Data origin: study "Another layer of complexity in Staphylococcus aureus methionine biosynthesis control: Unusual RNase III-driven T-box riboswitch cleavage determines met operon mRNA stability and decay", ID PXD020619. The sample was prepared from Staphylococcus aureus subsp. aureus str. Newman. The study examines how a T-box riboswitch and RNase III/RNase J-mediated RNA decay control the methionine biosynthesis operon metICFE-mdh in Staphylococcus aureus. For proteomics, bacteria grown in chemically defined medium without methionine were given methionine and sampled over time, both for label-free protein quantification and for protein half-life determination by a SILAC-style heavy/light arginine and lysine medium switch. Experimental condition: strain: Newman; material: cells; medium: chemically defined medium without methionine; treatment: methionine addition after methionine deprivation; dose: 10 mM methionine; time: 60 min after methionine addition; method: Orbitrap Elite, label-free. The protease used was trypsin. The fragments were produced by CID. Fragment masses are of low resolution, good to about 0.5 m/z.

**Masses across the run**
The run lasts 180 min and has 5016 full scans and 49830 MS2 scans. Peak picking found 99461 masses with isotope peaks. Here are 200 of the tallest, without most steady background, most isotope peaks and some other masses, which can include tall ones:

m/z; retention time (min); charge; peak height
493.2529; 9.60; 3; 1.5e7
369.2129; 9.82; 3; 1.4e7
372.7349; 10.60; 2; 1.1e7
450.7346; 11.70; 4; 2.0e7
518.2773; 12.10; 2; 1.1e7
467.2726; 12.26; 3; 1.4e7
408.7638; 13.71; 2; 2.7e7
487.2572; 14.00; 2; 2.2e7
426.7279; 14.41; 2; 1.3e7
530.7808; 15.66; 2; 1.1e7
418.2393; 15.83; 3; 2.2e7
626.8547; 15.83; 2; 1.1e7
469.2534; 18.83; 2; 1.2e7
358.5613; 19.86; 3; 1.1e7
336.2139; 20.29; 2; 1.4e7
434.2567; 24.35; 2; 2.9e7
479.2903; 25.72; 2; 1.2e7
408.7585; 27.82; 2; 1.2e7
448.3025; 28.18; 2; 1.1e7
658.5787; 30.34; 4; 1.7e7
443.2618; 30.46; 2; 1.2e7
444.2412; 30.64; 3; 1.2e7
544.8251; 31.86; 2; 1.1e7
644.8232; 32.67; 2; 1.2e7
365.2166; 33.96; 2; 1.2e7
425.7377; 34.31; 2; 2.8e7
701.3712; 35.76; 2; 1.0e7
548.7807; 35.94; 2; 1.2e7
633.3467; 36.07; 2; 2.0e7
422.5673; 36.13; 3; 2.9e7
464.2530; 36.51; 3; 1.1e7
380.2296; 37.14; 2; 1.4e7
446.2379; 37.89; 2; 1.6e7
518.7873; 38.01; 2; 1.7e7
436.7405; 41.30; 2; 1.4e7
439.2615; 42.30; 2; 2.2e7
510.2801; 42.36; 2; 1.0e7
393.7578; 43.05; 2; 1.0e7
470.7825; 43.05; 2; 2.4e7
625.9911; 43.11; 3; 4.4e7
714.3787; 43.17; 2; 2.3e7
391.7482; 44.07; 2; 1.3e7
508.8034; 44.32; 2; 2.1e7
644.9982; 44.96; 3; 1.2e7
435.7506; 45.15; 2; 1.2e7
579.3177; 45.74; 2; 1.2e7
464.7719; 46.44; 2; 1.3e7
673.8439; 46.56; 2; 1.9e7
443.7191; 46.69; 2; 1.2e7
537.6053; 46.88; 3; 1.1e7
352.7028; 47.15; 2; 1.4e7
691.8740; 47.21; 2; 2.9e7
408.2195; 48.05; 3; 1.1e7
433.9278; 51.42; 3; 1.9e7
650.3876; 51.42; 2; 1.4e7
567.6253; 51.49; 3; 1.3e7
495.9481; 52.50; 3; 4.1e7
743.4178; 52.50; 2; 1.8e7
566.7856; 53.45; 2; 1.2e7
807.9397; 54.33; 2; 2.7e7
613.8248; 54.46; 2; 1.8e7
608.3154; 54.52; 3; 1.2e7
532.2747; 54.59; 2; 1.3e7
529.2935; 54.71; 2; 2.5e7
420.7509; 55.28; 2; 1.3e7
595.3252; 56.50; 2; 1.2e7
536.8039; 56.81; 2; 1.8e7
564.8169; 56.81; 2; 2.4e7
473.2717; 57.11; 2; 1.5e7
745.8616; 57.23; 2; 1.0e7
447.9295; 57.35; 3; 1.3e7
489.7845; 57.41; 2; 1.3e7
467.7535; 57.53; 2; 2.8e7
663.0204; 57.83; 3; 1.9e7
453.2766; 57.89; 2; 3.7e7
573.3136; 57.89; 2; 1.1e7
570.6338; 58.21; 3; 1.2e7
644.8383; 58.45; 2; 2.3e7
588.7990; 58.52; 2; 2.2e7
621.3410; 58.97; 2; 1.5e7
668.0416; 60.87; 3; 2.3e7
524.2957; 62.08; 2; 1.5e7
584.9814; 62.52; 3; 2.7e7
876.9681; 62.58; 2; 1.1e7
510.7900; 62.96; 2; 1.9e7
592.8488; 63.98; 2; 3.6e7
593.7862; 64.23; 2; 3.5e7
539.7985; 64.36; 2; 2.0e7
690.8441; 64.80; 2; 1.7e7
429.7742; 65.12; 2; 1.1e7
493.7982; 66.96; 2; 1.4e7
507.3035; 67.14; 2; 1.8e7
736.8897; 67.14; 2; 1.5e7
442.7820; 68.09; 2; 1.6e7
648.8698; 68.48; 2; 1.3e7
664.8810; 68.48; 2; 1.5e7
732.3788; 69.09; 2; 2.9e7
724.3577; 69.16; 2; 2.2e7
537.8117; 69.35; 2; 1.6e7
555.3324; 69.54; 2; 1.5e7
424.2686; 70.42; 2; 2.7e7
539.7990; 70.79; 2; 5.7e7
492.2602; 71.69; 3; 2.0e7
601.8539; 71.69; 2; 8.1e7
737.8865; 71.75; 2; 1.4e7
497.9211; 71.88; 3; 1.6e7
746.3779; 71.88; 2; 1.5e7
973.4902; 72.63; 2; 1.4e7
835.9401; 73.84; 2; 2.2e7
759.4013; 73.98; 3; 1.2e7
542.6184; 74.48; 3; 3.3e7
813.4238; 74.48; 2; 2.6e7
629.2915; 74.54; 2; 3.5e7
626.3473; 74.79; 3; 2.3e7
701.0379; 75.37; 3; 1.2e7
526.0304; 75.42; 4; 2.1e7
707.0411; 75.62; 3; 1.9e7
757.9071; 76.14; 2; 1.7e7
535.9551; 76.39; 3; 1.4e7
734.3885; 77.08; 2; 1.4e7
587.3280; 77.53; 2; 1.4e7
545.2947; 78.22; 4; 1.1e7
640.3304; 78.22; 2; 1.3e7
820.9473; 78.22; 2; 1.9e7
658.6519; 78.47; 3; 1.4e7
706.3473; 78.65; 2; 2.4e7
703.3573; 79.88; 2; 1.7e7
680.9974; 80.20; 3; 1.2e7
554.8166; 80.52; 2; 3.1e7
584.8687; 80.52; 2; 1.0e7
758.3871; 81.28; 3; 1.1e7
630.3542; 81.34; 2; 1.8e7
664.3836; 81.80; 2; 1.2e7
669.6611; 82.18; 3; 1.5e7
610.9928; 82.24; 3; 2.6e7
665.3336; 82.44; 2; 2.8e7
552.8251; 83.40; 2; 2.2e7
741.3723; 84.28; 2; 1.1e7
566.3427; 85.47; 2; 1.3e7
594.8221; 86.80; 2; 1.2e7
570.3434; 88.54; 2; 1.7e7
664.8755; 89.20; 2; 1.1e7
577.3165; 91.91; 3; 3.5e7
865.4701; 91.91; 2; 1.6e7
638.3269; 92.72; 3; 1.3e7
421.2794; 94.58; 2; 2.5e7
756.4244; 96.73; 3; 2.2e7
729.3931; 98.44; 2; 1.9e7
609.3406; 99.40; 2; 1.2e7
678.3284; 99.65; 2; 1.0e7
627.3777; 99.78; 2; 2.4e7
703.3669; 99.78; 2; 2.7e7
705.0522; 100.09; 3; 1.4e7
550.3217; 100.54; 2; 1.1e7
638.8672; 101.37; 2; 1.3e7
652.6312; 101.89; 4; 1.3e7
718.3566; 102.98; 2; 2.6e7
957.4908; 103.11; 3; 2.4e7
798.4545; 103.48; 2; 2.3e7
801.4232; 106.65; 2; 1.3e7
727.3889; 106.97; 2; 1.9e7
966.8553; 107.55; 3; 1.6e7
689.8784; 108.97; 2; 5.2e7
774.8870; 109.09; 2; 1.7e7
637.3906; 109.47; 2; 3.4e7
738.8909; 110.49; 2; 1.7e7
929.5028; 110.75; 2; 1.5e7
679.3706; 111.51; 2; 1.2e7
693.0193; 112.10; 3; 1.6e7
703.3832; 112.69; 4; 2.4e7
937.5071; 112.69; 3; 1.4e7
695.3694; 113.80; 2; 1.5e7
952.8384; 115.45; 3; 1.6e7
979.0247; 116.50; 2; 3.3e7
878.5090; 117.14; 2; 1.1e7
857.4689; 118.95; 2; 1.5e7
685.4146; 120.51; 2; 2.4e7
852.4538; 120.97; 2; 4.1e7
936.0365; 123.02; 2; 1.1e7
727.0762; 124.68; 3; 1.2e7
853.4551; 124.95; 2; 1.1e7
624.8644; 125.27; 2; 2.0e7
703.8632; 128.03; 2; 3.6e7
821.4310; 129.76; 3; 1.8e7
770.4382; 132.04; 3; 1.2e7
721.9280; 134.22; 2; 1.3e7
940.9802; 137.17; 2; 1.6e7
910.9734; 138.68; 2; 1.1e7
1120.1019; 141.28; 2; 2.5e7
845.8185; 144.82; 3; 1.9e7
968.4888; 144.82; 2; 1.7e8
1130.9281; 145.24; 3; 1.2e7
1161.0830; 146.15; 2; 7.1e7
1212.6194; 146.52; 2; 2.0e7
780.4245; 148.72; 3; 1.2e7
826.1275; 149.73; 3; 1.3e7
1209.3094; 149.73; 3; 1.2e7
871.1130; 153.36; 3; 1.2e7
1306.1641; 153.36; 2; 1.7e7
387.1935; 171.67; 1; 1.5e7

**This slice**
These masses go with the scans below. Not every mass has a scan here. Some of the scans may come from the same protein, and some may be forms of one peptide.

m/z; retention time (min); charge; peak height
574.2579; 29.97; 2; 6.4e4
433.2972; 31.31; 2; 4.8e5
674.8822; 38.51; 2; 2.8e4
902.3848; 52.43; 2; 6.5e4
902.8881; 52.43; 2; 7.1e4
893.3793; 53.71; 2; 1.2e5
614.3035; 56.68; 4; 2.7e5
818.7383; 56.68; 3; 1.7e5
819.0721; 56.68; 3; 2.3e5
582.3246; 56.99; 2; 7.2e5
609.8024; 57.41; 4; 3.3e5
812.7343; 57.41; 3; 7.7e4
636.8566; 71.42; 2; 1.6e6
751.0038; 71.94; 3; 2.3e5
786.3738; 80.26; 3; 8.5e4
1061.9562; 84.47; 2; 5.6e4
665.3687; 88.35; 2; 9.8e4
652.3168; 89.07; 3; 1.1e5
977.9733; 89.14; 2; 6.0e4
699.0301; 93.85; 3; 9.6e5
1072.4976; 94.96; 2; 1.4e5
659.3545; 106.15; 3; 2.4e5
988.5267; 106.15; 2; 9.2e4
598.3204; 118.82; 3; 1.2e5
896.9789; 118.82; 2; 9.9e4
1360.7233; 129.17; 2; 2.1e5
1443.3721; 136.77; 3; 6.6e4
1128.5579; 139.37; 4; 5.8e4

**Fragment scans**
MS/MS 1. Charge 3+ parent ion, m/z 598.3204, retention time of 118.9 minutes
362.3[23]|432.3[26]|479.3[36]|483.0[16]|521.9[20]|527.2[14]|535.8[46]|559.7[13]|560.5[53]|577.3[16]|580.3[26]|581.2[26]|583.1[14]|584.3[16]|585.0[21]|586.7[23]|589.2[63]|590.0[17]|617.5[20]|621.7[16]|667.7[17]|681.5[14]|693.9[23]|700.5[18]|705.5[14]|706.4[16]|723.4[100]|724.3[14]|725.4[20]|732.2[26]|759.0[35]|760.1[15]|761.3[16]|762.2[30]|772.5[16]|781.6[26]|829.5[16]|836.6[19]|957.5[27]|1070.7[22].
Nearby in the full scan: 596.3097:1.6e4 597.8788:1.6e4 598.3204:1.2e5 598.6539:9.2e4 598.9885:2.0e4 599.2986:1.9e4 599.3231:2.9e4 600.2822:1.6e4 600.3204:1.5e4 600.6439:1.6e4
Ranked matches:
#1 TLKDELEQIYQTVGR | confident, 99%
Protein: Phosphoglucomutase (pgcA, Q99RE2)
Explained peaks: 432.3 = y(4); 560.5 = y(5); 723.4 = y(6); 362.3 = y(6)++; 836.6 = y(7); 483.0 = y(8)++; 700.5 = b(6); 829.5 = b(7); 957.5 = b(8); 479.3 = b(8)++; 1070.7 = b(9); 535.8 = b(9)++; 617.5 = b(10)++; 681.5 = b(11)++; 732.2 = b(12)++; 705.5 = y(6)-H2O; 706.4 = y(6)-NH3; 772.5 = b(13)-H2O++; 724.3 = y(6) isotope

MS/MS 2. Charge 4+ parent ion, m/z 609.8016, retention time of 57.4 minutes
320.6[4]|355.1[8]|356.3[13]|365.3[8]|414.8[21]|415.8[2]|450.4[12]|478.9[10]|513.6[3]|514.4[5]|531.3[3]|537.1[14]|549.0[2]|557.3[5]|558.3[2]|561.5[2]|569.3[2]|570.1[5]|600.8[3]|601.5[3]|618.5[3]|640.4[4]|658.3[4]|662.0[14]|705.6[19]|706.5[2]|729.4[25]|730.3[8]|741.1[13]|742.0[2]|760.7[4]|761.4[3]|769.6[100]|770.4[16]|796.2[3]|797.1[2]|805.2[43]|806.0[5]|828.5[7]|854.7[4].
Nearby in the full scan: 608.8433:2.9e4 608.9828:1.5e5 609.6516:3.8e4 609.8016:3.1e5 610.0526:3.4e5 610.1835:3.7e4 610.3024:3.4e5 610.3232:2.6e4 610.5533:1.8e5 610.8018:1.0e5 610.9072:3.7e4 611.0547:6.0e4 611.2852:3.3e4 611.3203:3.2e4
Ranked matches:
#1 M(+15.99)QD(-18.01)AITAVAGASSNTNHPMLRPR | leaning, 75%
#2 M(+15.99)QDAIT(-18.01)AVAGASSNTNHPMLRPR | doubtful, 15%
#3 another sequence or form | doubtful, 10%
Protein: ATP synthase gamma chain (atpG, A6QIU8)
Explained peaks (first sequence): 561.5 = y(9)++; 618.5 = y(10)++; 662.0 = y(11)++; 705.6 = y(12)++; 741.1 = y(13)++; 805.2 = y(15)++; 537.1 = y(15)+++; 854.7 = y(16)++; 557.3 = b(5); 658.3 = b(6); 729.4 = b(7); 365.3 = b(7)++; 828.5 = b(8); 414.8 = b(8)++; 450.4 = b(9)++; 478.9 = b(10)++; 514.4 = b(11)++; 601.5 = b(13)++; 640.4 = b(6)-H2O; 769.6 = y(14)++ or y(6); 558.3 = b(5) isotope; 730.3 = b(7) isotope

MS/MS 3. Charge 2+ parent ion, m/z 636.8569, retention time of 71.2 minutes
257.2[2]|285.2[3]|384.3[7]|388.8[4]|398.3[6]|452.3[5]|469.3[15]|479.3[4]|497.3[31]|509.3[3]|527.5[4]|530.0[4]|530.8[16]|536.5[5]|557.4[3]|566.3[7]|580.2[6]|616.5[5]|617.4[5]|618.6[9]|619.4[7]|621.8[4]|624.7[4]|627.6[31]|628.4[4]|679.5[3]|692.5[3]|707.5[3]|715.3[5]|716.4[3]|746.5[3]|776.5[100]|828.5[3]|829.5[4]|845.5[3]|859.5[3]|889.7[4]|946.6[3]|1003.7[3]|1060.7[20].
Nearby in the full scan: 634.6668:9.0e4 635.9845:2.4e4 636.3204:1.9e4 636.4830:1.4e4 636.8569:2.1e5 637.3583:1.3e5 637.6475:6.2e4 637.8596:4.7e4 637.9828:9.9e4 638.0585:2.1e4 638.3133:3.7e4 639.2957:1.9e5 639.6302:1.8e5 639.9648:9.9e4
Ranked matches:
#1 IVGGGLPIGGYGGR | confident, 99%
Protein: Glutamate-1-semialdehyde 2,1-aminomutase 2 (hemL2, A6QI46)
Explained peaks: 452.3 = y(4); 509.3 = y(5); 566.3 = y(6); 776.5 = y(8); 388.8 = y(8)++; 889.7 = y(9); 946.6 = y(10); 1003.7 = y(11); 1060.7 = y(12); 530.8 = y(12)++; 384.3 = b(5); 497.3 = b(6); 707.5 = b(8); 479.3 = b(6)-H2O; 746.5 = b(9)-H2O; 469.3 = a(6); 627.6 = p-H2O++

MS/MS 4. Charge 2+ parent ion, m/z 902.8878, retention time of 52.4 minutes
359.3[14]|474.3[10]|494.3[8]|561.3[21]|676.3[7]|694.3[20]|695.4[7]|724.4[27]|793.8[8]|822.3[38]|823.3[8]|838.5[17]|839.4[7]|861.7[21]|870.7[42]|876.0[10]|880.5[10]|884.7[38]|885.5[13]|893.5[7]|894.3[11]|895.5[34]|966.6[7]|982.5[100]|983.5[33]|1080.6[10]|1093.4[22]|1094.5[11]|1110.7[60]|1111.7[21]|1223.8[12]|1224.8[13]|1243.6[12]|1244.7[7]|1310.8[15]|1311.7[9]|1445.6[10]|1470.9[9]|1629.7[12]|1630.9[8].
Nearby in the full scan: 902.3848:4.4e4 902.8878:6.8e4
Ranked matches:
#1 M(+15.99)ADC(+57.02)SLQSGNYSDAIR selected as M+1 | confident, 99%
Protein: Uncharacterized protein (NWMN_1374, A0A0H3KCT4)
Explained peaks: 359.3 = y(3); 474.3 = y(4); 561.3 = y(5); 724.4 = y(6); 838.5 = y(7); 895.5 = y(8); 982.5 = y(9); 1110.7 = y(10); 1223.8 = y(11); 1310.8 = y(12); 1470.9 = y(13); 793.8 = y(14)++; 494.3 = b(4); 694.3 = b(6); 822.3 = b(7); 966.6 = b(9); 1080.6 = b(10); 1243.6 = b(11); 1445.6 = b(13); 1629.7 = b(15); 676.3 = b(6)-H2O; 893.5 = p-H2O++; 894.3 = p-NH3++; 695.4 = b(6) isotope; 823.3 = b(7) isotope; 839.4 = y(7) isotope; 983.5 = y(9) isotope; 1111.7 = y(10) isotope; 1244.7 = b(11) isotope; 1311.7 = y(12) isotope; 1630.9 = b(15) isotope

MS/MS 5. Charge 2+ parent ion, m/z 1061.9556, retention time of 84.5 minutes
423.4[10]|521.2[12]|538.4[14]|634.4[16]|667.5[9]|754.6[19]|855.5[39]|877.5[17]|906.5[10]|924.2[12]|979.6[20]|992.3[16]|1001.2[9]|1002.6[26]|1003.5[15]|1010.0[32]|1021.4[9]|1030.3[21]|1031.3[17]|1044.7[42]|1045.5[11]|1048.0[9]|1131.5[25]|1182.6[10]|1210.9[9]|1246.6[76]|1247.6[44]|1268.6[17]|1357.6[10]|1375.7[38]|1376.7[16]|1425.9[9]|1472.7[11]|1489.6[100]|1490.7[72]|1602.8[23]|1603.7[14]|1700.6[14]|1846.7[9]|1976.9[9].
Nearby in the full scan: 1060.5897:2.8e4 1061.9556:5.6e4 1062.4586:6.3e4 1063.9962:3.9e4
Ranked matches:
#1 LYDEINEDEM(+15.99)TSEDYLK | confident, 99%
Protein: Uncharacterized protein (NWMN_1374, A0A0H3KCT4)
Explained peaks: 423.4 = y(3); 538.4 = y(4); 667.5 = y(5); 754.6 = y(6); 855.5 = y(7); 1002.6 = y(8); 1131.5 = y(9); 1246.6 = y(10); 1375.7 = y(11); 1489.6 = y(12); 1602.8 = y(13); 924.2 = y(15)++; 521.2 = b(4); 634.4 = b(5); 877.5 = b(7); 992.3 = b(8); 1268.6 = b(10); 1700.6 = b(14); 1976.9 = b(16); 1357.6 = y(11)-H2O; 1472.7 = y(12)-NH3; 1846.7 = y(15) or b(15)-NH3; 1003.5 = y(8) isotope; 1247.6 = y(10) isotope; 1376.7 = y(11) isotope; 1490.7 = y(12) isotope; 1603.7 = y(13) isotope

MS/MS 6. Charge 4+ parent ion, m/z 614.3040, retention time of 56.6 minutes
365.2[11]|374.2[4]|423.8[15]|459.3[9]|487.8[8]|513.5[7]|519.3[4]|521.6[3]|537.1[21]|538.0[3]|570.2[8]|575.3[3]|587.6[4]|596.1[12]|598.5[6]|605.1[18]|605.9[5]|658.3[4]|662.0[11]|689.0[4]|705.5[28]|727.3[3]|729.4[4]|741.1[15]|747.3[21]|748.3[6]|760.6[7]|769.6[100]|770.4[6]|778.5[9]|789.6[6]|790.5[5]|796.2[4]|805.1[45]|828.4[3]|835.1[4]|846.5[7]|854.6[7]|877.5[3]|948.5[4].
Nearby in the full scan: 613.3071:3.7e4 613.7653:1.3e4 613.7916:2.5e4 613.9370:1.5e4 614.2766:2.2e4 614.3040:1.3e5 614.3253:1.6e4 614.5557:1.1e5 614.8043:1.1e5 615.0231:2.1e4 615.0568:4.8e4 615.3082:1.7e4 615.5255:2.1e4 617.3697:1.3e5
Ranked matches:
#1 M(+15.99)QDAITAVAGASSNTNHPMLRPR | confident, 99%
Protein: ATP synthase gamma chain (atpG, A6QIU8)
Explained peaks: 662.0 = y(11)++; 705.5 = y(12)++; 741.1 = y(13)++; 805.1 = y(15)++; 537.1 = y(15)+++; 854.6 = y(16)++; 570.2 = y(16)+++; 575.3 = b(5); 747.3 = b(7); 846.5 = b(8); 423.8 = b(8)++; 459.3 = b(9)++; 487.8 = b(10)++; 729.4 = b(7)-H2O; 828.4 = b(8)-H2O; 769.6 = y(6) or y(14)++; 748.3 = b(7) isotope

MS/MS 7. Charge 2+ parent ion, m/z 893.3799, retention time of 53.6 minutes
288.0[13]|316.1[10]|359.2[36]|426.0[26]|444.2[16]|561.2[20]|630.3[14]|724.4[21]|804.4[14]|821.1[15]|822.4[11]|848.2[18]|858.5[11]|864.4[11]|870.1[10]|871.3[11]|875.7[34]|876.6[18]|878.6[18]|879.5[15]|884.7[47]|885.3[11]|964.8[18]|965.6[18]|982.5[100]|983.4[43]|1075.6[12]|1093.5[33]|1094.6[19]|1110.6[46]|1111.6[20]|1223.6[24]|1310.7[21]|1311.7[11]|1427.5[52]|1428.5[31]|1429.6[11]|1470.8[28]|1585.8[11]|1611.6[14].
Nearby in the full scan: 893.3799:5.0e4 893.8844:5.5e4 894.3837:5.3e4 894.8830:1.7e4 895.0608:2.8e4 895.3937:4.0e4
Ranked matches:
#1 M(+15.99)AD(-18.01)C(+57.02)SLQSGNYSDAIR | fairly confident, 85%
#2 another sequence or form | doubtful, 15%
Protein: Uncharacterized protein (NWMN_1374, A0A0H3KCT4)
Explained peaks: 359.2 = y(3); 561.2 = y(5); 724.4 = y(6); 982.5 = y(9); 1110.6 = y(10); 1223.6 = y(11); 1310.7 = y(12); 1470.8 = y(13); 316.1 = b(3); 804.4 = b(7); 1427.5 = b(13); 1611.6 = b(15); 1093.5 = y(10)-NH3; 288.0 = a(3); 884.7 = p-H2O++; 983.4 = y(9) isotope; 1094.6 = y(10)-NH3 isotope; 1111.6 = y(10) isotope; 1311.7 = y(12) isotope; 1428.5 = b(13) isotope

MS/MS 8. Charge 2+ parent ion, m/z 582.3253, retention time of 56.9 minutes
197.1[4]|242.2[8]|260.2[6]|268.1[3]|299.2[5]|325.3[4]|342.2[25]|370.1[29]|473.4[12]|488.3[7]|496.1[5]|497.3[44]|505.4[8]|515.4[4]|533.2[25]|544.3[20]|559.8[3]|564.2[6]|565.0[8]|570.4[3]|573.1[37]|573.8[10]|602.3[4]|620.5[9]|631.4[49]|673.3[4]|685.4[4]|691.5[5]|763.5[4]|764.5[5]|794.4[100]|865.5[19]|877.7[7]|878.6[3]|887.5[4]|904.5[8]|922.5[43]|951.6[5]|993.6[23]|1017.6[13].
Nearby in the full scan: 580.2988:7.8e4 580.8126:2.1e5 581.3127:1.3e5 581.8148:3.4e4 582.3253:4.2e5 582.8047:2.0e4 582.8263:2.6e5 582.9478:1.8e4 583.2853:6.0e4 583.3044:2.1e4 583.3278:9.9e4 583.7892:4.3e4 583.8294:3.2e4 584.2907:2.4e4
Ranked matches:
#1 GLAGAYSANVLK | confident, 99%
Protein: ATP synthase gamma chain (atpG, A6QIU8)
Explained peaks: 260.2 = y(2); 473.4 = y(4); 544.3 = y(5); 631.4 = y(6); 794.4 = y(7); 865.5 = y(8); 922.5 = y(9); 993.6 = y(10); 497.3 = y(10)++; 299.2 = b(4); 370.1 = b(5); 533.2 = b(6); 620.5 = b(7); 691.5 = b(8); 1017.6 = b(11); 488.3 = y(10)-H2O++; 515.4 = b(6)-H2O; 602.3 = b(7)-H2O; 673.3 = b(8)-H2O; 887.5 = b(10)-NH3; 505.4 = a(6); 342.2 = a(5) or y(3)-NH3; 573.1 = p-H2O++

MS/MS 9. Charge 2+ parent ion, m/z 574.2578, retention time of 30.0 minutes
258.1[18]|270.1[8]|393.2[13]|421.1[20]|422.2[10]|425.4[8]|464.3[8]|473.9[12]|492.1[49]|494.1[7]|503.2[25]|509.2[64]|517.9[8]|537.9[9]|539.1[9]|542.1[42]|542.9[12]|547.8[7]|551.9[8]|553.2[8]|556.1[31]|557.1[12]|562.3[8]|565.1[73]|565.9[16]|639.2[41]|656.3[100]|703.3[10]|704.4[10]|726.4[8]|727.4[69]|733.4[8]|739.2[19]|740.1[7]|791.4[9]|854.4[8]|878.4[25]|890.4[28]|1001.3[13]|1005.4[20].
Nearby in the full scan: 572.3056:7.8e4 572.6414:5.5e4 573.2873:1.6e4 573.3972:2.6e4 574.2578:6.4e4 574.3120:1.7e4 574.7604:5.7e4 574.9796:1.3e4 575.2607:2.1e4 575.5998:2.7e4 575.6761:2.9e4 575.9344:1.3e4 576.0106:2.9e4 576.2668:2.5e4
Ranked matches:
#1 AADYAFSQM(+15.99)K | confident, 99%
Protein: Glutamate-1-semialdehyde 2,1-aminomutase 2 (hemL2, A6QI46)
Explained peaks: 422.2 = y(3); 509.2 = y(4); 656.3 = y(5); 727.4 = y(6); 890.4 = y(7); 1005.4 = y(8); 503.2 = y(8)++; 258.1 = b(3); 421.1 = b(4); 492.1 = b(5); 639.2 = b(6); 854.4 = b(8); 1001.3 = b(9); 494.1 = y(8)-H2O++; 393.2 = a(4); 565.1 = p-H2O++

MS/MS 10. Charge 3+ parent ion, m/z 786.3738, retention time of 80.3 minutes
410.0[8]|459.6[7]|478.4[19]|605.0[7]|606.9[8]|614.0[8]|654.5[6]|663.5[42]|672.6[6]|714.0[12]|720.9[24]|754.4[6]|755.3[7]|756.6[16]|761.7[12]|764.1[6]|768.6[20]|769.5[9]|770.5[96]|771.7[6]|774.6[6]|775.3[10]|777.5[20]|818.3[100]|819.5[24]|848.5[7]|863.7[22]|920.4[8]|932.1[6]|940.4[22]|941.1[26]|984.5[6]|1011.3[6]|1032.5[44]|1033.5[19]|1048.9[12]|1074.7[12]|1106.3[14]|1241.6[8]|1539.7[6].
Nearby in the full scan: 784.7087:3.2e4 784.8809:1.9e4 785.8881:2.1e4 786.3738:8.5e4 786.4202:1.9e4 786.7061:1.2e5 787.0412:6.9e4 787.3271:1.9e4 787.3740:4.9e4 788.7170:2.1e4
Ranked matches:
#1 NRGYDIEYSQVDVPDQPSFK | confident, 99%
Protein: ATP synthase gamma chain (atpG, A6QIU8)
Explained peaks: 478.4 = y(4); 818.3 = y(7); 410.0 = y(7)++; 1032.5 = y(9); 755.3 = y(13)++; 848.5 = b(7); 1011.3 = b(8); 614.0 = b(10)++; 663.5 = b(11)++; 720.9 = b(12)++; 1539.7 = b(13); 770.5 = b(13)++; 940.4 = b(16)++; 1106.3 = b(19)++; 1241.6 = y(11)-H2O; 654.5 = b(11)-H2O++; 761.7 = b(13)-H2O++ or b(13)-NH3++; 819.5 = y(7) isotope; 1033.5 = y(9) isotope

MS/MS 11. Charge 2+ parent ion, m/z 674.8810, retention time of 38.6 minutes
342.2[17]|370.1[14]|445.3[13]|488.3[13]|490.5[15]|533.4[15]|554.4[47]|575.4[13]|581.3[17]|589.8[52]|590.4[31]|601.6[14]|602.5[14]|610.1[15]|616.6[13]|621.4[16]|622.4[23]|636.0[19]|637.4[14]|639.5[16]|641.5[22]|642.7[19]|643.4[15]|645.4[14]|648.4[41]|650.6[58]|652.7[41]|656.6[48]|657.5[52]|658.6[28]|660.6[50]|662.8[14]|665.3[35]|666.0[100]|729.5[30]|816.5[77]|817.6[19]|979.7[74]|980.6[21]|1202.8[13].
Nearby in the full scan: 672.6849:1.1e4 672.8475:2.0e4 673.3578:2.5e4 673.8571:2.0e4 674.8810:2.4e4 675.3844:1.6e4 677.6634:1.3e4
Relative to scan 8, the neutral mass is about 185.11 Da heavier. Shared peaks include scan 8's b(5) and b(6). Moved by the same mass: scan 8's b(11) to 1202.8 (b(12) here), y(2) to 445.3 (y(3) here), y(5) to 729.5 (y(6) here), y(6) to 816.5 (y(7) here), y(7) to 979.7 (y(8) here).
Ranked matches:
#1 GLAGAYSANVLK(+57.02)K | leaning, 70%
#2 another sequence or form | doubtful, 30%
Protein: ATP synthase gamma chain (atpG, A6QIU8), if the peptide is right
Explained peaks: 445.3 = y(3); 729.5 = y(6); 816.5 = y(7); 979.7 = y(8); 490.5 = y(8)++; 554.4 = y(10)++; 589.8 = y(11)++; 370.1 = b(5); 533.4 = b(6); 1202.8 = b(12); 641.5 = y(5)-NH3; 342.2 = a(5); 666.0 = p-H2O++; 817.6 = y(7) isotope; 980.6 = y(8) isotope

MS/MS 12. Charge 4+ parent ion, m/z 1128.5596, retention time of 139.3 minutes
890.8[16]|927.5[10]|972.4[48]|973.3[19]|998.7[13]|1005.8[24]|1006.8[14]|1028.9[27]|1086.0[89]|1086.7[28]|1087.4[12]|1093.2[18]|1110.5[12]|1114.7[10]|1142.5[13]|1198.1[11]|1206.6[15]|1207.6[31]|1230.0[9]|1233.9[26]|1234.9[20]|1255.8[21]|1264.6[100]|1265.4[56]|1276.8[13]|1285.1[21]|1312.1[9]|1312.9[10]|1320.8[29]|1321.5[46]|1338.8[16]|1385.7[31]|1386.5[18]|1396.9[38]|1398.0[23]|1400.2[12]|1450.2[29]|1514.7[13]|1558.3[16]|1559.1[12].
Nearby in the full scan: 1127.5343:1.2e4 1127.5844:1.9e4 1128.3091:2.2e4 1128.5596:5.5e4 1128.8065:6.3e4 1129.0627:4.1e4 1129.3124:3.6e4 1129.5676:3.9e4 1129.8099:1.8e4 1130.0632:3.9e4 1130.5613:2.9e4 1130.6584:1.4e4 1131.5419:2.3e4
Ranked matches:
#1 SVQALANHAIDLYSEEEIDELNIYYSHYVSVLEN(+0.98)KPTSR | tentative, 40%
#2 SVQALANHAIDLYSEEEIDELN(+0.98)IYYSHYVSVLENKPTSR | doubtful, 25%
#3 SVQALANHAIDLYSEEEIDELNIYYSHYVSVLENKPTSR selected as M+1 | doubtful, 10%
#4 another sequence or form | doubtful, 25%
Protein: ATP synthase gamma chain (atpG, A6QIU8), if the peptide is right
Explained peaks (first sequence): 1264.6 = y(21)++; 1321.5 = y(22)++; 1385.7 = y(23)++; 1558.3 = y(26)++; 1005.8 = b(10); 1233.9 = b(12); 1396.9 = b(13); 1285.1 = b(23)++; 1114.7 = b(20)++ or y(10)-NH3; 1207.6 = y(20)++ or y(30)+++; 1006.8 = b(10) isotope; 1234.9 = b(12) isotope; 1398.0 = b(13) isotope

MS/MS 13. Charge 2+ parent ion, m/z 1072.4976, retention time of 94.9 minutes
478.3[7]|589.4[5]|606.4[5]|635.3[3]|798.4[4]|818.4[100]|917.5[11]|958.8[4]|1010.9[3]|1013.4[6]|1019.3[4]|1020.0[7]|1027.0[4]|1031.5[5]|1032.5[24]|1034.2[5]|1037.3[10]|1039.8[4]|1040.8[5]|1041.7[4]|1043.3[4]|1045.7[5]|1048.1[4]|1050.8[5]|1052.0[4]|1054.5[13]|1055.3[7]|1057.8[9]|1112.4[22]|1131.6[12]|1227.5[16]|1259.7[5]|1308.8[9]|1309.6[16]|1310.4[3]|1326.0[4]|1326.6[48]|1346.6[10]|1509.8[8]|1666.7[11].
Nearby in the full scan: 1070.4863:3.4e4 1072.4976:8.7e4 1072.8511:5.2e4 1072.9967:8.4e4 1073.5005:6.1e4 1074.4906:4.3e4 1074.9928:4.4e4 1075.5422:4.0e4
Relative to scan 10, this peptide measures about 213.12 Da lighter. Shared peaks include scan 10's y(7) and y(9). Moved by the same mass: that scan's b(7) to 635.3 (b(5) here), b(8) to 798.4 (b(6) here), b(13) to 1326.6 (b(11) here).
Ranked matches:
#1 (+57.02)-GYDIEYSQVDVPDQPSFK | leaning, 70%
#2 another sequence or form | doubtful, 30%
Protein: ATP synthase gamma chain (atpG, A6QIU8), if the peptide is right
Explained peaks: 606.4 = y(5); 818.4 = y(7); 917.5 = y(8); 1032.5 = y(9); 1131.6 = y(10); 1259.7 = y(11); 1346.6 = y(12); 1509.8 = y(13); 635.3 = b(5); 798.4 = b(6); 1013.4 = b(8); 1112.4 = b(9); 1227.5 = b(10); 1326.6 = b(11); 1666.7 = b(14); 589.4 = y(5)-NH3; 1309.6 = b(11)-NH3; 1310.4 = b(11)-NH3 isotope

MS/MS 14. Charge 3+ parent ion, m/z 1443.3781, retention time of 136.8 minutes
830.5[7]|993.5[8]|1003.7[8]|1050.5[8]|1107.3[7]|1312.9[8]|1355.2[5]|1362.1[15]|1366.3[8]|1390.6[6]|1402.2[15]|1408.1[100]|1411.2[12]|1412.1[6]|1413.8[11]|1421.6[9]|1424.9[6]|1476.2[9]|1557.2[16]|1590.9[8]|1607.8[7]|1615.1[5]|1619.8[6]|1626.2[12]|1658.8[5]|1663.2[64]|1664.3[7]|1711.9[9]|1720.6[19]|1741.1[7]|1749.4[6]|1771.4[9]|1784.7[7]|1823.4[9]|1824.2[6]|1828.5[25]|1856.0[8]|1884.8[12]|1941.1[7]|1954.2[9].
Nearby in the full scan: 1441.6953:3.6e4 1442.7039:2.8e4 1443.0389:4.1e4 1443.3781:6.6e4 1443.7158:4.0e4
Ranked matches:
#1 IMTTLLSKDPDYIQGYLYLQ(+0.98)SLYENEKNYPDAIETGK | doubtful, 35%
#2 IMTTLLSKDPDYIQGYLYLQSLYENEKN(+0.98)YPDAIETGK | doubtful, 20%
#3 IMTTLLSKDPDYIQGYLYLQSLYEN(+0.98)EKNYPDAIETGK | doubtful, 20%
#4 IMTTLLSKDPDYIQ(+0.98)GYLYLQSLYENEKNYPDAIETGK | doubtful, 5%
#5 another sequence or form | doubtful, 20%
Protein: Uncharacterized protein (NWMN_1374, A0A0H3KCT4)
Explained peaks (first sequence): 830.5 = y(8); 993.5 = y(9); 1607.8 = y(14); 1050.5 = y(18)++; 1107.3 = y(19)++; 1355.2 = y(23)++; 1476.2 = y(25)++; 1557.2 = y(26)++; 1615.1 = y(27)++; 1663.2 = y(28)++; 1720.6 = y(29)++; 1828.5 = y(31)++; 1884.8 = y(32)++; 1362.1 = y(35)+++; 1003.7 = b(9); 1619.8 = b(14); 1856.0 = b(31)++; 1590.9 = y(14)-NH3; 1711.9 = y(29)-H2O++; 1658.8 = b(15)-H2O; 1741.1 = b(29)-H2O++

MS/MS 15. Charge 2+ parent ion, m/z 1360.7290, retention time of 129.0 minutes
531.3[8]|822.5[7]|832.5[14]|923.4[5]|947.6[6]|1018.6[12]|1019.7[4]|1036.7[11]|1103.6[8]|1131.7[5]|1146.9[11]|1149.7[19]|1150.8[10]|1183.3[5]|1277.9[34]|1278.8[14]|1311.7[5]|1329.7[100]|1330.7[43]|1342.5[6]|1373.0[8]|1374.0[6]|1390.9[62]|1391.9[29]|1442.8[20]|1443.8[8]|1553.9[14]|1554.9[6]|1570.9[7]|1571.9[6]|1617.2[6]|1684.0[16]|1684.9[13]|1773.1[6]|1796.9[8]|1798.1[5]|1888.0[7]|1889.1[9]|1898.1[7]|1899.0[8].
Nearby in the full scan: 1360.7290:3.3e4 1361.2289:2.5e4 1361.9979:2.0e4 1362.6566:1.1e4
Ranked matches: not identified

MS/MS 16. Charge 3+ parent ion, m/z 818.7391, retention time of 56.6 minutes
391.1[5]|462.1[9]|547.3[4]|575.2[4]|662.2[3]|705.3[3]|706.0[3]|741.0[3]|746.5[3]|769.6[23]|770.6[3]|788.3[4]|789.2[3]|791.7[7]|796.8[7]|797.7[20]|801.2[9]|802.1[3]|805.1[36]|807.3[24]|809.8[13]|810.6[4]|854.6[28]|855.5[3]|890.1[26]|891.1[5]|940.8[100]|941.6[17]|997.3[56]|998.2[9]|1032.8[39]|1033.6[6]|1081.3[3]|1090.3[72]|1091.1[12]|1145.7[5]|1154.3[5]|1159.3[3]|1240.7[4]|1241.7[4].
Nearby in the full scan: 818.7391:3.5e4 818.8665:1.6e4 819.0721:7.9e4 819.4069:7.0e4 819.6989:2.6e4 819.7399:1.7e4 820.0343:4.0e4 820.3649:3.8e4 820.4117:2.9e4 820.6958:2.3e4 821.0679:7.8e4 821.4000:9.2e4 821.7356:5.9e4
Same neutral mass as scan 6, in a different charge state and at about the same time. Recurring here: scan 6's b(5), y(12)++, y(13)++, y(15)++ and y(16)++.
Ranked matches:
#1 M(+15.99)QDAITAVAGASSNTNHPMLRPR | confident, 99%
Protein: ATP synthase gamma chain (atpG, A6QIU8)
Explained peaks: 705.3 = y(12)++; 741.0 = y(13)++; 805.1 = y(15)++; 854.6 = y(16)++; 890.1 = y(17)++; 940.8 = y(18)++; 997.3 = y(19)++; 1032.8 = y(20)++; 1090.3 = y(21)++; 1154.3 = y(22)++; 391.1 = b(3); 462.1 = b(4); 575.2 = b(5); 547.3 = a(5); 769.6 = y(6) or y(14)++

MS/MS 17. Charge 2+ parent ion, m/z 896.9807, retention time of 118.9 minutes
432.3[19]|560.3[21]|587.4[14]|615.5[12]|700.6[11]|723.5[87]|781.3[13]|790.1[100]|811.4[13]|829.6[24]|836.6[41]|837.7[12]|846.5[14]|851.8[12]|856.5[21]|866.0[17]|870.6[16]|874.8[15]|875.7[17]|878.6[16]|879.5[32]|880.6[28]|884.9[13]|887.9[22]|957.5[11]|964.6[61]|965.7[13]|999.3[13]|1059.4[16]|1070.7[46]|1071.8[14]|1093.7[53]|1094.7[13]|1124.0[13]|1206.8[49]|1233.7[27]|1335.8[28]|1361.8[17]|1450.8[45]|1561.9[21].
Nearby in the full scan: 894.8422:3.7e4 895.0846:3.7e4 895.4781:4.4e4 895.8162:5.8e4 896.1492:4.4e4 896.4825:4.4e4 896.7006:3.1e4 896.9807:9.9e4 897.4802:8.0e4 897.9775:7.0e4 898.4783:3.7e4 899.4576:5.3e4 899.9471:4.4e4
The same neutral mass as scan 1, at another charge and at about the same time. Recurring here: scan 1's b(6), b(7), b(8), b(9), y(4), y(5), y(6) and y(7).
Ranked matches:
#1 TLKDELEQIYQTVGR | fairly confident, 90%
Protein: Phosphoglucomutase (pgcA, Q99RE2)
Explained peaks: 432.3 = y(4); 560.3 = y(5); 723.5 = y(6); 836.6 = y(7); 964.6 = y(8); 1093.7 = y(9); 1206.8 = y(10); 1335.8 = y(11); 1450.8 = y(12); 790.1 = y(13)++; 846.5 = y(14)++; 587.4 = b(5); 700.6 = b(6); 829.6 = b(7); 957.5 = b(8); 1070.7 = b(9); 1233.7 = b(10); 1361.8 = b(11); 1561.9 = b(13); 811.4 = b(7)-H2O; 887.9 = p-H2O++; 837.7 = y(7) isotope; 965.7 = y(8) isotope; 1071.8 = b(9) isotope; 1094.7 = y(9) isotope

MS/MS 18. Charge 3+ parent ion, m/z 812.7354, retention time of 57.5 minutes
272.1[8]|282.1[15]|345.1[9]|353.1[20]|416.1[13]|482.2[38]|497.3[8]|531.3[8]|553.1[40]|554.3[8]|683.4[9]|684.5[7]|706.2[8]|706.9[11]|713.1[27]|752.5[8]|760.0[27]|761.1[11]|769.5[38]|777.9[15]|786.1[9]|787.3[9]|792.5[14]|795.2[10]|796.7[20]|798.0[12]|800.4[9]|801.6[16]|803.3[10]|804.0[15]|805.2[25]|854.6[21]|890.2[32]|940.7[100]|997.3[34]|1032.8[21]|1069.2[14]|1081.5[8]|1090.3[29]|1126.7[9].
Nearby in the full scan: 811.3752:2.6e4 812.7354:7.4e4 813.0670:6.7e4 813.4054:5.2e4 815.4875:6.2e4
Ranked matches:
#1 M(+15.99)QD(-18.01)AITAVAGASSNTNHPMLRPR | doubtful, 35%
#2 another sequence or form | leaning, 65%
Protein: ATP synthase gamma chain (atpG, A6QIU8), if the peptide is right
Explained peaks: 272.1 = y(2); 769.5 = y(6); 805.2 = y(15)++; 854.6 = y(16)++; 890.2 = y(17)++; 940.7 = y(18)++; 997.3 = y(19)++; 1032.8 = y(20)++; 1081.5 = y(21)++; 752.5 = y(6)-NH3; 345.1 = a(3); 416.1 = a(4); 800.4 = a(8)

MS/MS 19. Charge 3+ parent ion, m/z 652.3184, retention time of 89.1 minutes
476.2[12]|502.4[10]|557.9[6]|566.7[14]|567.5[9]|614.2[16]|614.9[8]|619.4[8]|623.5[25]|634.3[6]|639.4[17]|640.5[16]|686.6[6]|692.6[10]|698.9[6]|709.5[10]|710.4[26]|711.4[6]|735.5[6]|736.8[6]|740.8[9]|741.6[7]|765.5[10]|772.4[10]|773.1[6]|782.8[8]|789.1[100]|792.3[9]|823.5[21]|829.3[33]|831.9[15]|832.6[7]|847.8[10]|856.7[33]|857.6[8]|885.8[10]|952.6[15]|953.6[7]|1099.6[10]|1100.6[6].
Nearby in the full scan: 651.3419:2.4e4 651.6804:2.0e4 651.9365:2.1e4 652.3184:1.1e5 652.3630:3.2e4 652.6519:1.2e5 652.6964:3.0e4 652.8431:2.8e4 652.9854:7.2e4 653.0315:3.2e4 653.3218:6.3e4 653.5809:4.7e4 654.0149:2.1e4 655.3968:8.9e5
Ranked matches:
#1 DKEAQHFFELAYPTMK | confident, 99%
Protein: Uncharacterized protein (NWMN_1374, A0A0H3KCT4)
Explained peaks: 476.2 = y(4); 639.4 = y(5); 710.4 = y(6); 823.5 = y(7); 952.6 = y(8); 1099.6 = y(9); 692.6 = y(11)++; 792.3 = y(13)++; 856.7 = y(14)++; 709.5 = b(6); 502.4 = b(8)++; 566.7 = b(9)++; 623.5 = b(10)++; 740.8 = b(12)++; 789.1 = b(13)++; 557.9 = b(9)-H2O++; 614.2 = y(15)+++ or b(10)-H2O++; 711.4 = y(6) isotope; 953.6 = y(8) isotope; 1100.6 = y(9) isotope

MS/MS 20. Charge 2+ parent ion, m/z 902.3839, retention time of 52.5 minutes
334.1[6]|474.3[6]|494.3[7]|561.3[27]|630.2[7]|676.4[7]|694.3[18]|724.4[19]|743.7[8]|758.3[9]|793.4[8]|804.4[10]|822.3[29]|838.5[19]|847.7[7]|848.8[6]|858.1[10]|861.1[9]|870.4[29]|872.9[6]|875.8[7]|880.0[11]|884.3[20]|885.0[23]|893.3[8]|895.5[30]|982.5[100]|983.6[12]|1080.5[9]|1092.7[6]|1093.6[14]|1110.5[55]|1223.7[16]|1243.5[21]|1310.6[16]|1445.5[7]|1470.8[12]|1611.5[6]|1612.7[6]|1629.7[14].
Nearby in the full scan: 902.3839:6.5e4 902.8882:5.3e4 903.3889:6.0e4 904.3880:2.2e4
Against scan 7, the neutral mass is about 18.01 Da heavier. Recurring here: that scan's y(5), y(6), y(9), y(10), y(11), y(12) and y(13). Shifted by that mass: scan 7's b(3) to 334.1, b(7) to 822.3, b(13) to 1445.5, b(15) to 1629.7.
Ranked matches:
#1 M(+15.99)ADC(+57.02)SLQSGNYSDAIR | confident, 99%
Protein: Uncharacterized protein (NWMN_1374, A0A0H3KCT4)
Explained peaks: 474.3 = y(4); 561.3 = y(5); 724.4 = y(6); 838.5 = y(7); 895.5 = y(8); 982.5 = y(9); 1110.5 = y(10); 1223.7 = y(11); 1310.6 = y(12); 1470.8 = y(13); 793.4 = y(14)++; 334.1 = b(3); 494.3 = b(4); 694.3 = b(6); 822.3 = b(7); 1080.5 = b(10); 1243.5 = b(11); 1445.5 = b(13); 1629.7 = b(15); 1092.7 = y(10)-H2O; 1093.6 = y(10)-NH3; 676.4 = b(6)-H2O; 804.4 = b(7)-H2O; 893.3 = p-H2O++; 983.6 = y(9) isotope

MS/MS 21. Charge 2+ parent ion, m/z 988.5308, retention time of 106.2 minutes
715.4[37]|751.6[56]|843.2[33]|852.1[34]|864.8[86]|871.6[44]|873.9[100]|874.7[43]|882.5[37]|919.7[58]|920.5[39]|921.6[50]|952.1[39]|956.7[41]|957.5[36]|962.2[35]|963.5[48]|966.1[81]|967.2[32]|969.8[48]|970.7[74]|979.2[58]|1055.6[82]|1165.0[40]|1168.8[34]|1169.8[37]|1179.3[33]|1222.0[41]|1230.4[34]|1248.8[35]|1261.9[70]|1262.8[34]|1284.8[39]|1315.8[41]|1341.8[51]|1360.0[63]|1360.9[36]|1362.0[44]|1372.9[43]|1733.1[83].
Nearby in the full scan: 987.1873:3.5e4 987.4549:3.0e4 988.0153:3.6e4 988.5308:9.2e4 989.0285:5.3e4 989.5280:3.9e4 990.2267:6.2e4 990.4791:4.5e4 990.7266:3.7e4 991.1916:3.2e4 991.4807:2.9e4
Ranked matches:
#1 VLFDEGFIALRPSGTEPK | confident, 99%
Protein: Phosphoglucomutase (pgcA, Q99RE2)
Explained peaks: 715.4 = y(7); 871.6 = y(8); 1055.6 = y(10); 1168.8 = y(11); 1315.8 = y(12); 1372.9 = y(13); 751.6 = y(14)++; 921.6 = b(8); 1261.9 = b(11); 1733.1 = b(16); 1262.8 = b(11) isotope

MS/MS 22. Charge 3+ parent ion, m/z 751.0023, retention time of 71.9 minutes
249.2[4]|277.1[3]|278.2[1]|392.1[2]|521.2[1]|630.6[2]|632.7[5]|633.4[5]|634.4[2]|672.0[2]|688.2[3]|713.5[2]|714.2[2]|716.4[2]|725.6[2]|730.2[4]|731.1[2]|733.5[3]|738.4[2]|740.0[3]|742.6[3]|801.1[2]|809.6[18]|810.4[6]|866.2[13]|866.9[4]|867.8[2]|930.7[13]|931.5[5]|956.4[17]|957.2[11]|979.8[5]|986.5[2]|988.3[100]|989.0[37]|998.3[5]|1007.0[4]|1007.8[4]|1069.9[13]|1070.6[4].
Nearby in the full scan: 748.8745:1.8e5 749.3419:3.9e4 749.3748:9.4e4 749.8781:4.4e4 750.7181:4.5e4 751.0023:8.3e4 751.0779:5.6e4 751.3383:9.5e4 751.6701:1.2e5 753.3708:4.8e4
Ranked matches:
#1 LYDEINEDEM(+15.99)TSEDYLKK | fairly confident, 90%
Protein: Uncharacterized protein (NWMN_1374, A0A0H3KCT4)
Explained peaks: 688.2 = y(11)++; 809.6 = y(13)++; 866.2 = y(14)++; 930.7 = y(15)++; 988.3 = y(16)++; 1069.9 = y(17)++; 277.1 = b(2); 392.1 = b(3); 521.2 = b(4); 989.0 = b(16)++; 249.2 = a(2)

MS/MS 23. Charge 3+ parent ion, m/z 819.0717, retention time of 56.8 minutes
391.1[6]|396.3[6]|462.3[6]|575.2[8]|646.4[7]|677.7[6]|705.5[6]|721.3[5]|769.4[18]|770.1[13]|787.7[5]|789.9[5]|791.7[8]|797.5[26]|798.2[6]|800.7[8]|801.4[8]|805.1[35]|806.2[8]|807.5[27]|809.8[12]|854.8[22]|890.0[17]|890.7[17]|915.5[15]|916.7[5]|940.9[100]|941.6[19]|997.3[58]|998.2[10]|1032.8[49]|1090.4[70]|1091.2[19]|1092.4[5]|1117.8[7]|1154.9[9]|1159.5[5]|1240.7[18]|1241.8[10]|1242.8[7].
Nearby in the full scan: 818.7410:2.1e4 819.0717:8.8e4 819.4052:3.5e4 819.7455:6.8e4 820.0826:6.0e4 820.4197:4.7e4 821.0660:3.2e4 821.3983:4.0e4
Ranked matches:
#1 M(+15.99)QDAITAVAGASSNTNHPMLRPR selected as M+1 | tentative, 55%
#2 M(+15.99)QDAITAVAGASSN(+0.98)TNHPMLRPR | doubtful, 20%
#3 M(+15.99)QDAITAVAGASSNTN(+0.98)HPMLRPR | doubtful, 15%
Protein: ATP synthase gamma chain (atpG, A6QIU8)
Explained peaks (first sequence): 705.5 = y(12)++; 805.1 = y(15)++; 854.8 = y(16)++; 890.0 = y(17)++; 940.9 = y(18)++; 997.3 = y(19)++; 1032.8 = y(20)++; 1090.4 = y(21)++; 391.1 = b(3); 462.3 = b(4); 575.2 = b(5); 769.4 = y(6) or y(14)++

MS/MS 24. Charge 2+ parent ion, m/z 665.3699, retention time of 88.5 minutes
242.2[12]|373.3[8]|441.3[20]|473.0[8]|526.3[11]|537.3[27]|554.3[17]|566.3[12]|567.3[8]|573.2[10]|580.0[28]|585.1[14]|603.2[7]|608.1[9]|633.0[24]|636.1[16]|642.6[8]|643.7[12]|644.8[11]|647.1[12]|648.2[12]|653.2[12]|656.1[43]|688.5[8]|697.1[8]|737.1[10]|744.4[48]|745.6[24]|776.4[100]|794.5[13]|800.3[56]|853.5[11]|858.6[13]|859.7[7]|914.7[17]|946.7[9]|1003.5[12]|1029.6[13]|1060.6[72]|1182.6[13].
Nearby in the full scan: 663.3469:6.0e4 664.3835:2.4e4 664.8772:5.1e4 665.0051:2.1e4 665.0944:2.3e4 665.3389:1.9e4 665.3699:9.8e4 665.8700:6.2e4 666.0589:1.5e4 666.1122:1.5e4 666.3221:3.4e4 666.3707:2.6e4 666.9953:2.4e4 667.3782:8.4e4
Against scan 3, this peptide measures about 57.03 Da heavier. Recurring here: that scan's y(6), y(8), y(10), y(11) and y(12). Shifted by that mass: scan 3's b(5) to 441.3, b(6) to 554.3.
Ranked matches:
#1 (+57.02)-IVGGGLPIGGYGGR | fairly confident, 85%
#2 another sequence or form | doubtful, 15%
Protein: Glutamate-1-semialdehyde 2,1-aminomutase 2 (hemL2, A6QI46)
Explained peaks: 566.3 = y(6); 776.4 = y(8); 946.7 = y(10); 1003.5 = y(11); 1060.6 = y(12); 441.3 = b(5); 554.3 = b(6); 537.3 = b(6)-NH3; 242.2 = a(2); 526.3 = a(6); 656.1 = p-H2O++

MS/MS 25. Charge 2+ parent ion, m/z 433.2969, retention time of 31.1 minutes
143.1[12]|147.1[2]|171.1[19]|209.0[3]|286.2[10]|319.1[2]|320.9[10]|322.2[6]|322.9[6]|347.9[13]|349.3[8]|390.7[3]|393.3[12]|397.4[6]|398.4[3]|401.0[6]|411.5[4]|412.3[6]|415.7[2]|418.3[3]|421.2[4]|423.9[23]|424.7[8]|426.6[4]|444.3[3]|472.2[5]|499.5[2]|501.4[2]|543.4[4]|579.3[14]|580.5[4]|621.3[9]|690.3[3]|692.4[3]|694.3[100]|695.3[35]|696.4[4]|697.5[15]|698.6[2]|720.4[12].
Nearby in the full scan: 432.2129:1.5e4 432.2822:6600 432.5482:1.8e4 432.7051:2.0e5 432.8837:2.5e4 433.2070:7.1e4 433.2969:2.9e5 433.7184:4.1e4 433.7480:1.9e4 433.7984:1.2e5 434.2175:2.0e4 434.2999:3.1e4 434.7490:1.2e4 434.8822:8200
Ranked matches: not identified

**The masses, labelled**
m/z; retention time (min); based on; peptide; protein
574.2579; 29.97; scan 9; AADYAFSQM(+15.99)K; hemL2
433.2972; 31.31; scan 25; unlabelled; -
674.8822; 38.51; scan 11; GLAGAYSANVLK(+57.02)K (uncertain); atpG, if the peptide is right
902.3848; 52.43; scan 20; M(+15.99)ADC(+57.02)SLQSGNYSDAIR; Uncharacterized protein (A0A0H3KCT4)
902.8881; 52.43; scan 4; M(+15.99)ADC(+57.02)SLQSGNYSDAIR selected as M+1; Uncharacterized protein (A0A0H3KCT4)
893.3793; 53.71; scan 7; M(+15.99)AD(-18.01)C(+57.02)SLQSGNYSDAIR; Uncharacterized protein (A0A0H3KCT4)
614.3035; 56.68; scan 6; M(+15.99)QDAITAVAGASSNTNHPMLRPR; atpG
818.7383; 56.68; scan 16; M(+15.99)QDAITAVAGASSNTNHPMLRPR; atpG
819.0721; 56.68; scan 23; M(+15.99)QDAITAVAGASSNTNHPMLRPR selected as M+1 (uncertain); atpG
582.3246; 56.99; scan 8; GLAGAYSANVLK; atpG
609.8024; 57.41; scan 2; M(+15.99)QD(-18.01)AITAVAGASSNTNHPMLRPR (site uncertain); atpG
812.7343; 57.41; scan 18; M(+15.99)QD(-18.01)AITAVAGASSNTNHPMLRPR (only a guess); atpG, if the peptide is right
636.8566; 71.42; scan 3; IVGGGLPIGGYGGR; hemL2
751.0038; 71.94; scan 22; LYDEINEDEM(+15.99)TSEDYLKK; Uncharacterized protein (A0A0H3KCT4)
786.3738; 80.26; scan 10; NRGYDIEYSQVDVPDQPSFK; atpG
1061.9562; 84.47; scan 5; LYDEINEDEM(+15.99)TSEDYLK; Uncharacterized protein (A0A0H3KCT4)
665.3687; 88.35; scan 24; (+57.02)-IVGGGLPIGGYGGR; hemL2
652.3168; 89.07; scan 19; DKEAQHFFELAYPTMK; Uncharacterized protein (A0A0H3KCT4)
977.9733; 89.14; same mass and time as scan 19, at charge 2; DKEAQHFFELAYPTMK; Uncharacterized protein (A0A0H3KCT4)
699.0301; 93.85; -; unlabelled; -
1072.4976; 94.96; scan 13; (+57.02)-GYDIEYSQVDVPDQPSFK (uncertain); atpG, if the peptide is right
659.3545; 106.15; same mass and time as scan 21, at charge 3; VLFDEGFIALRPSGTEPK; pgcA
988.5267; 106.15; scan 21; VLFDEGFIALRPSGTEPK; pgcA
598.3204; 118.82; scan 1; TLKDELEQIYQTVGR; pgcA
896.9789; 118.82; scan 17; TLKDELEQIYQTVGR; pgcA
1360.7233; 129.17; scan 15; unlabelled; -
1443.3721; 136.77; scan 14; IMTTLLSKDPDYIQGYLYLQ(+0.98)SLYENEKNYPDAIETGK (site uncertain); Uncharacterized protein (A0A0H3KCT4)
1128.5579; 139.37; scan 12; SVQALANHAIDLYSEEEIDELNIYYSHYVSVLEN(+0.98)KPTSR (only a guess); atpG, if the peptide is right

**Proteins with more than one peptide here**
- Scans 1, 17 and 21: 2 peptides of Phosphoglucomutase (pgcA, Q99RE2). These scans cover residues 425-439 and 510-527 of its 552 residues.
- Scans 2, 6, 8, 10, 16 and 23: 3 peptides of ATP synthase gamma chain (atpG, A6QIU8). These scans cover residues 49-71, 86-97 and 128-147 of its 288 residues. Scans 11, 12, 13 and 18 may belong here too.
- Scans 3, 9 and 24: 2 peptides of Glutamate-1-semialdehyde 2,1-aminomutase 2 (hemL2, A6QI46). These scans cover residues 269-282 and 420-429 of its 429 residues.
- Scans 4, 5, 7, 14, 19, 20 and 22: 5 peptides of Uncharacterized protein (NWMN_1374, A0A0H3KCT4). These scans cover residues 173-206, 222-258 and 351-366 of its 414 residues.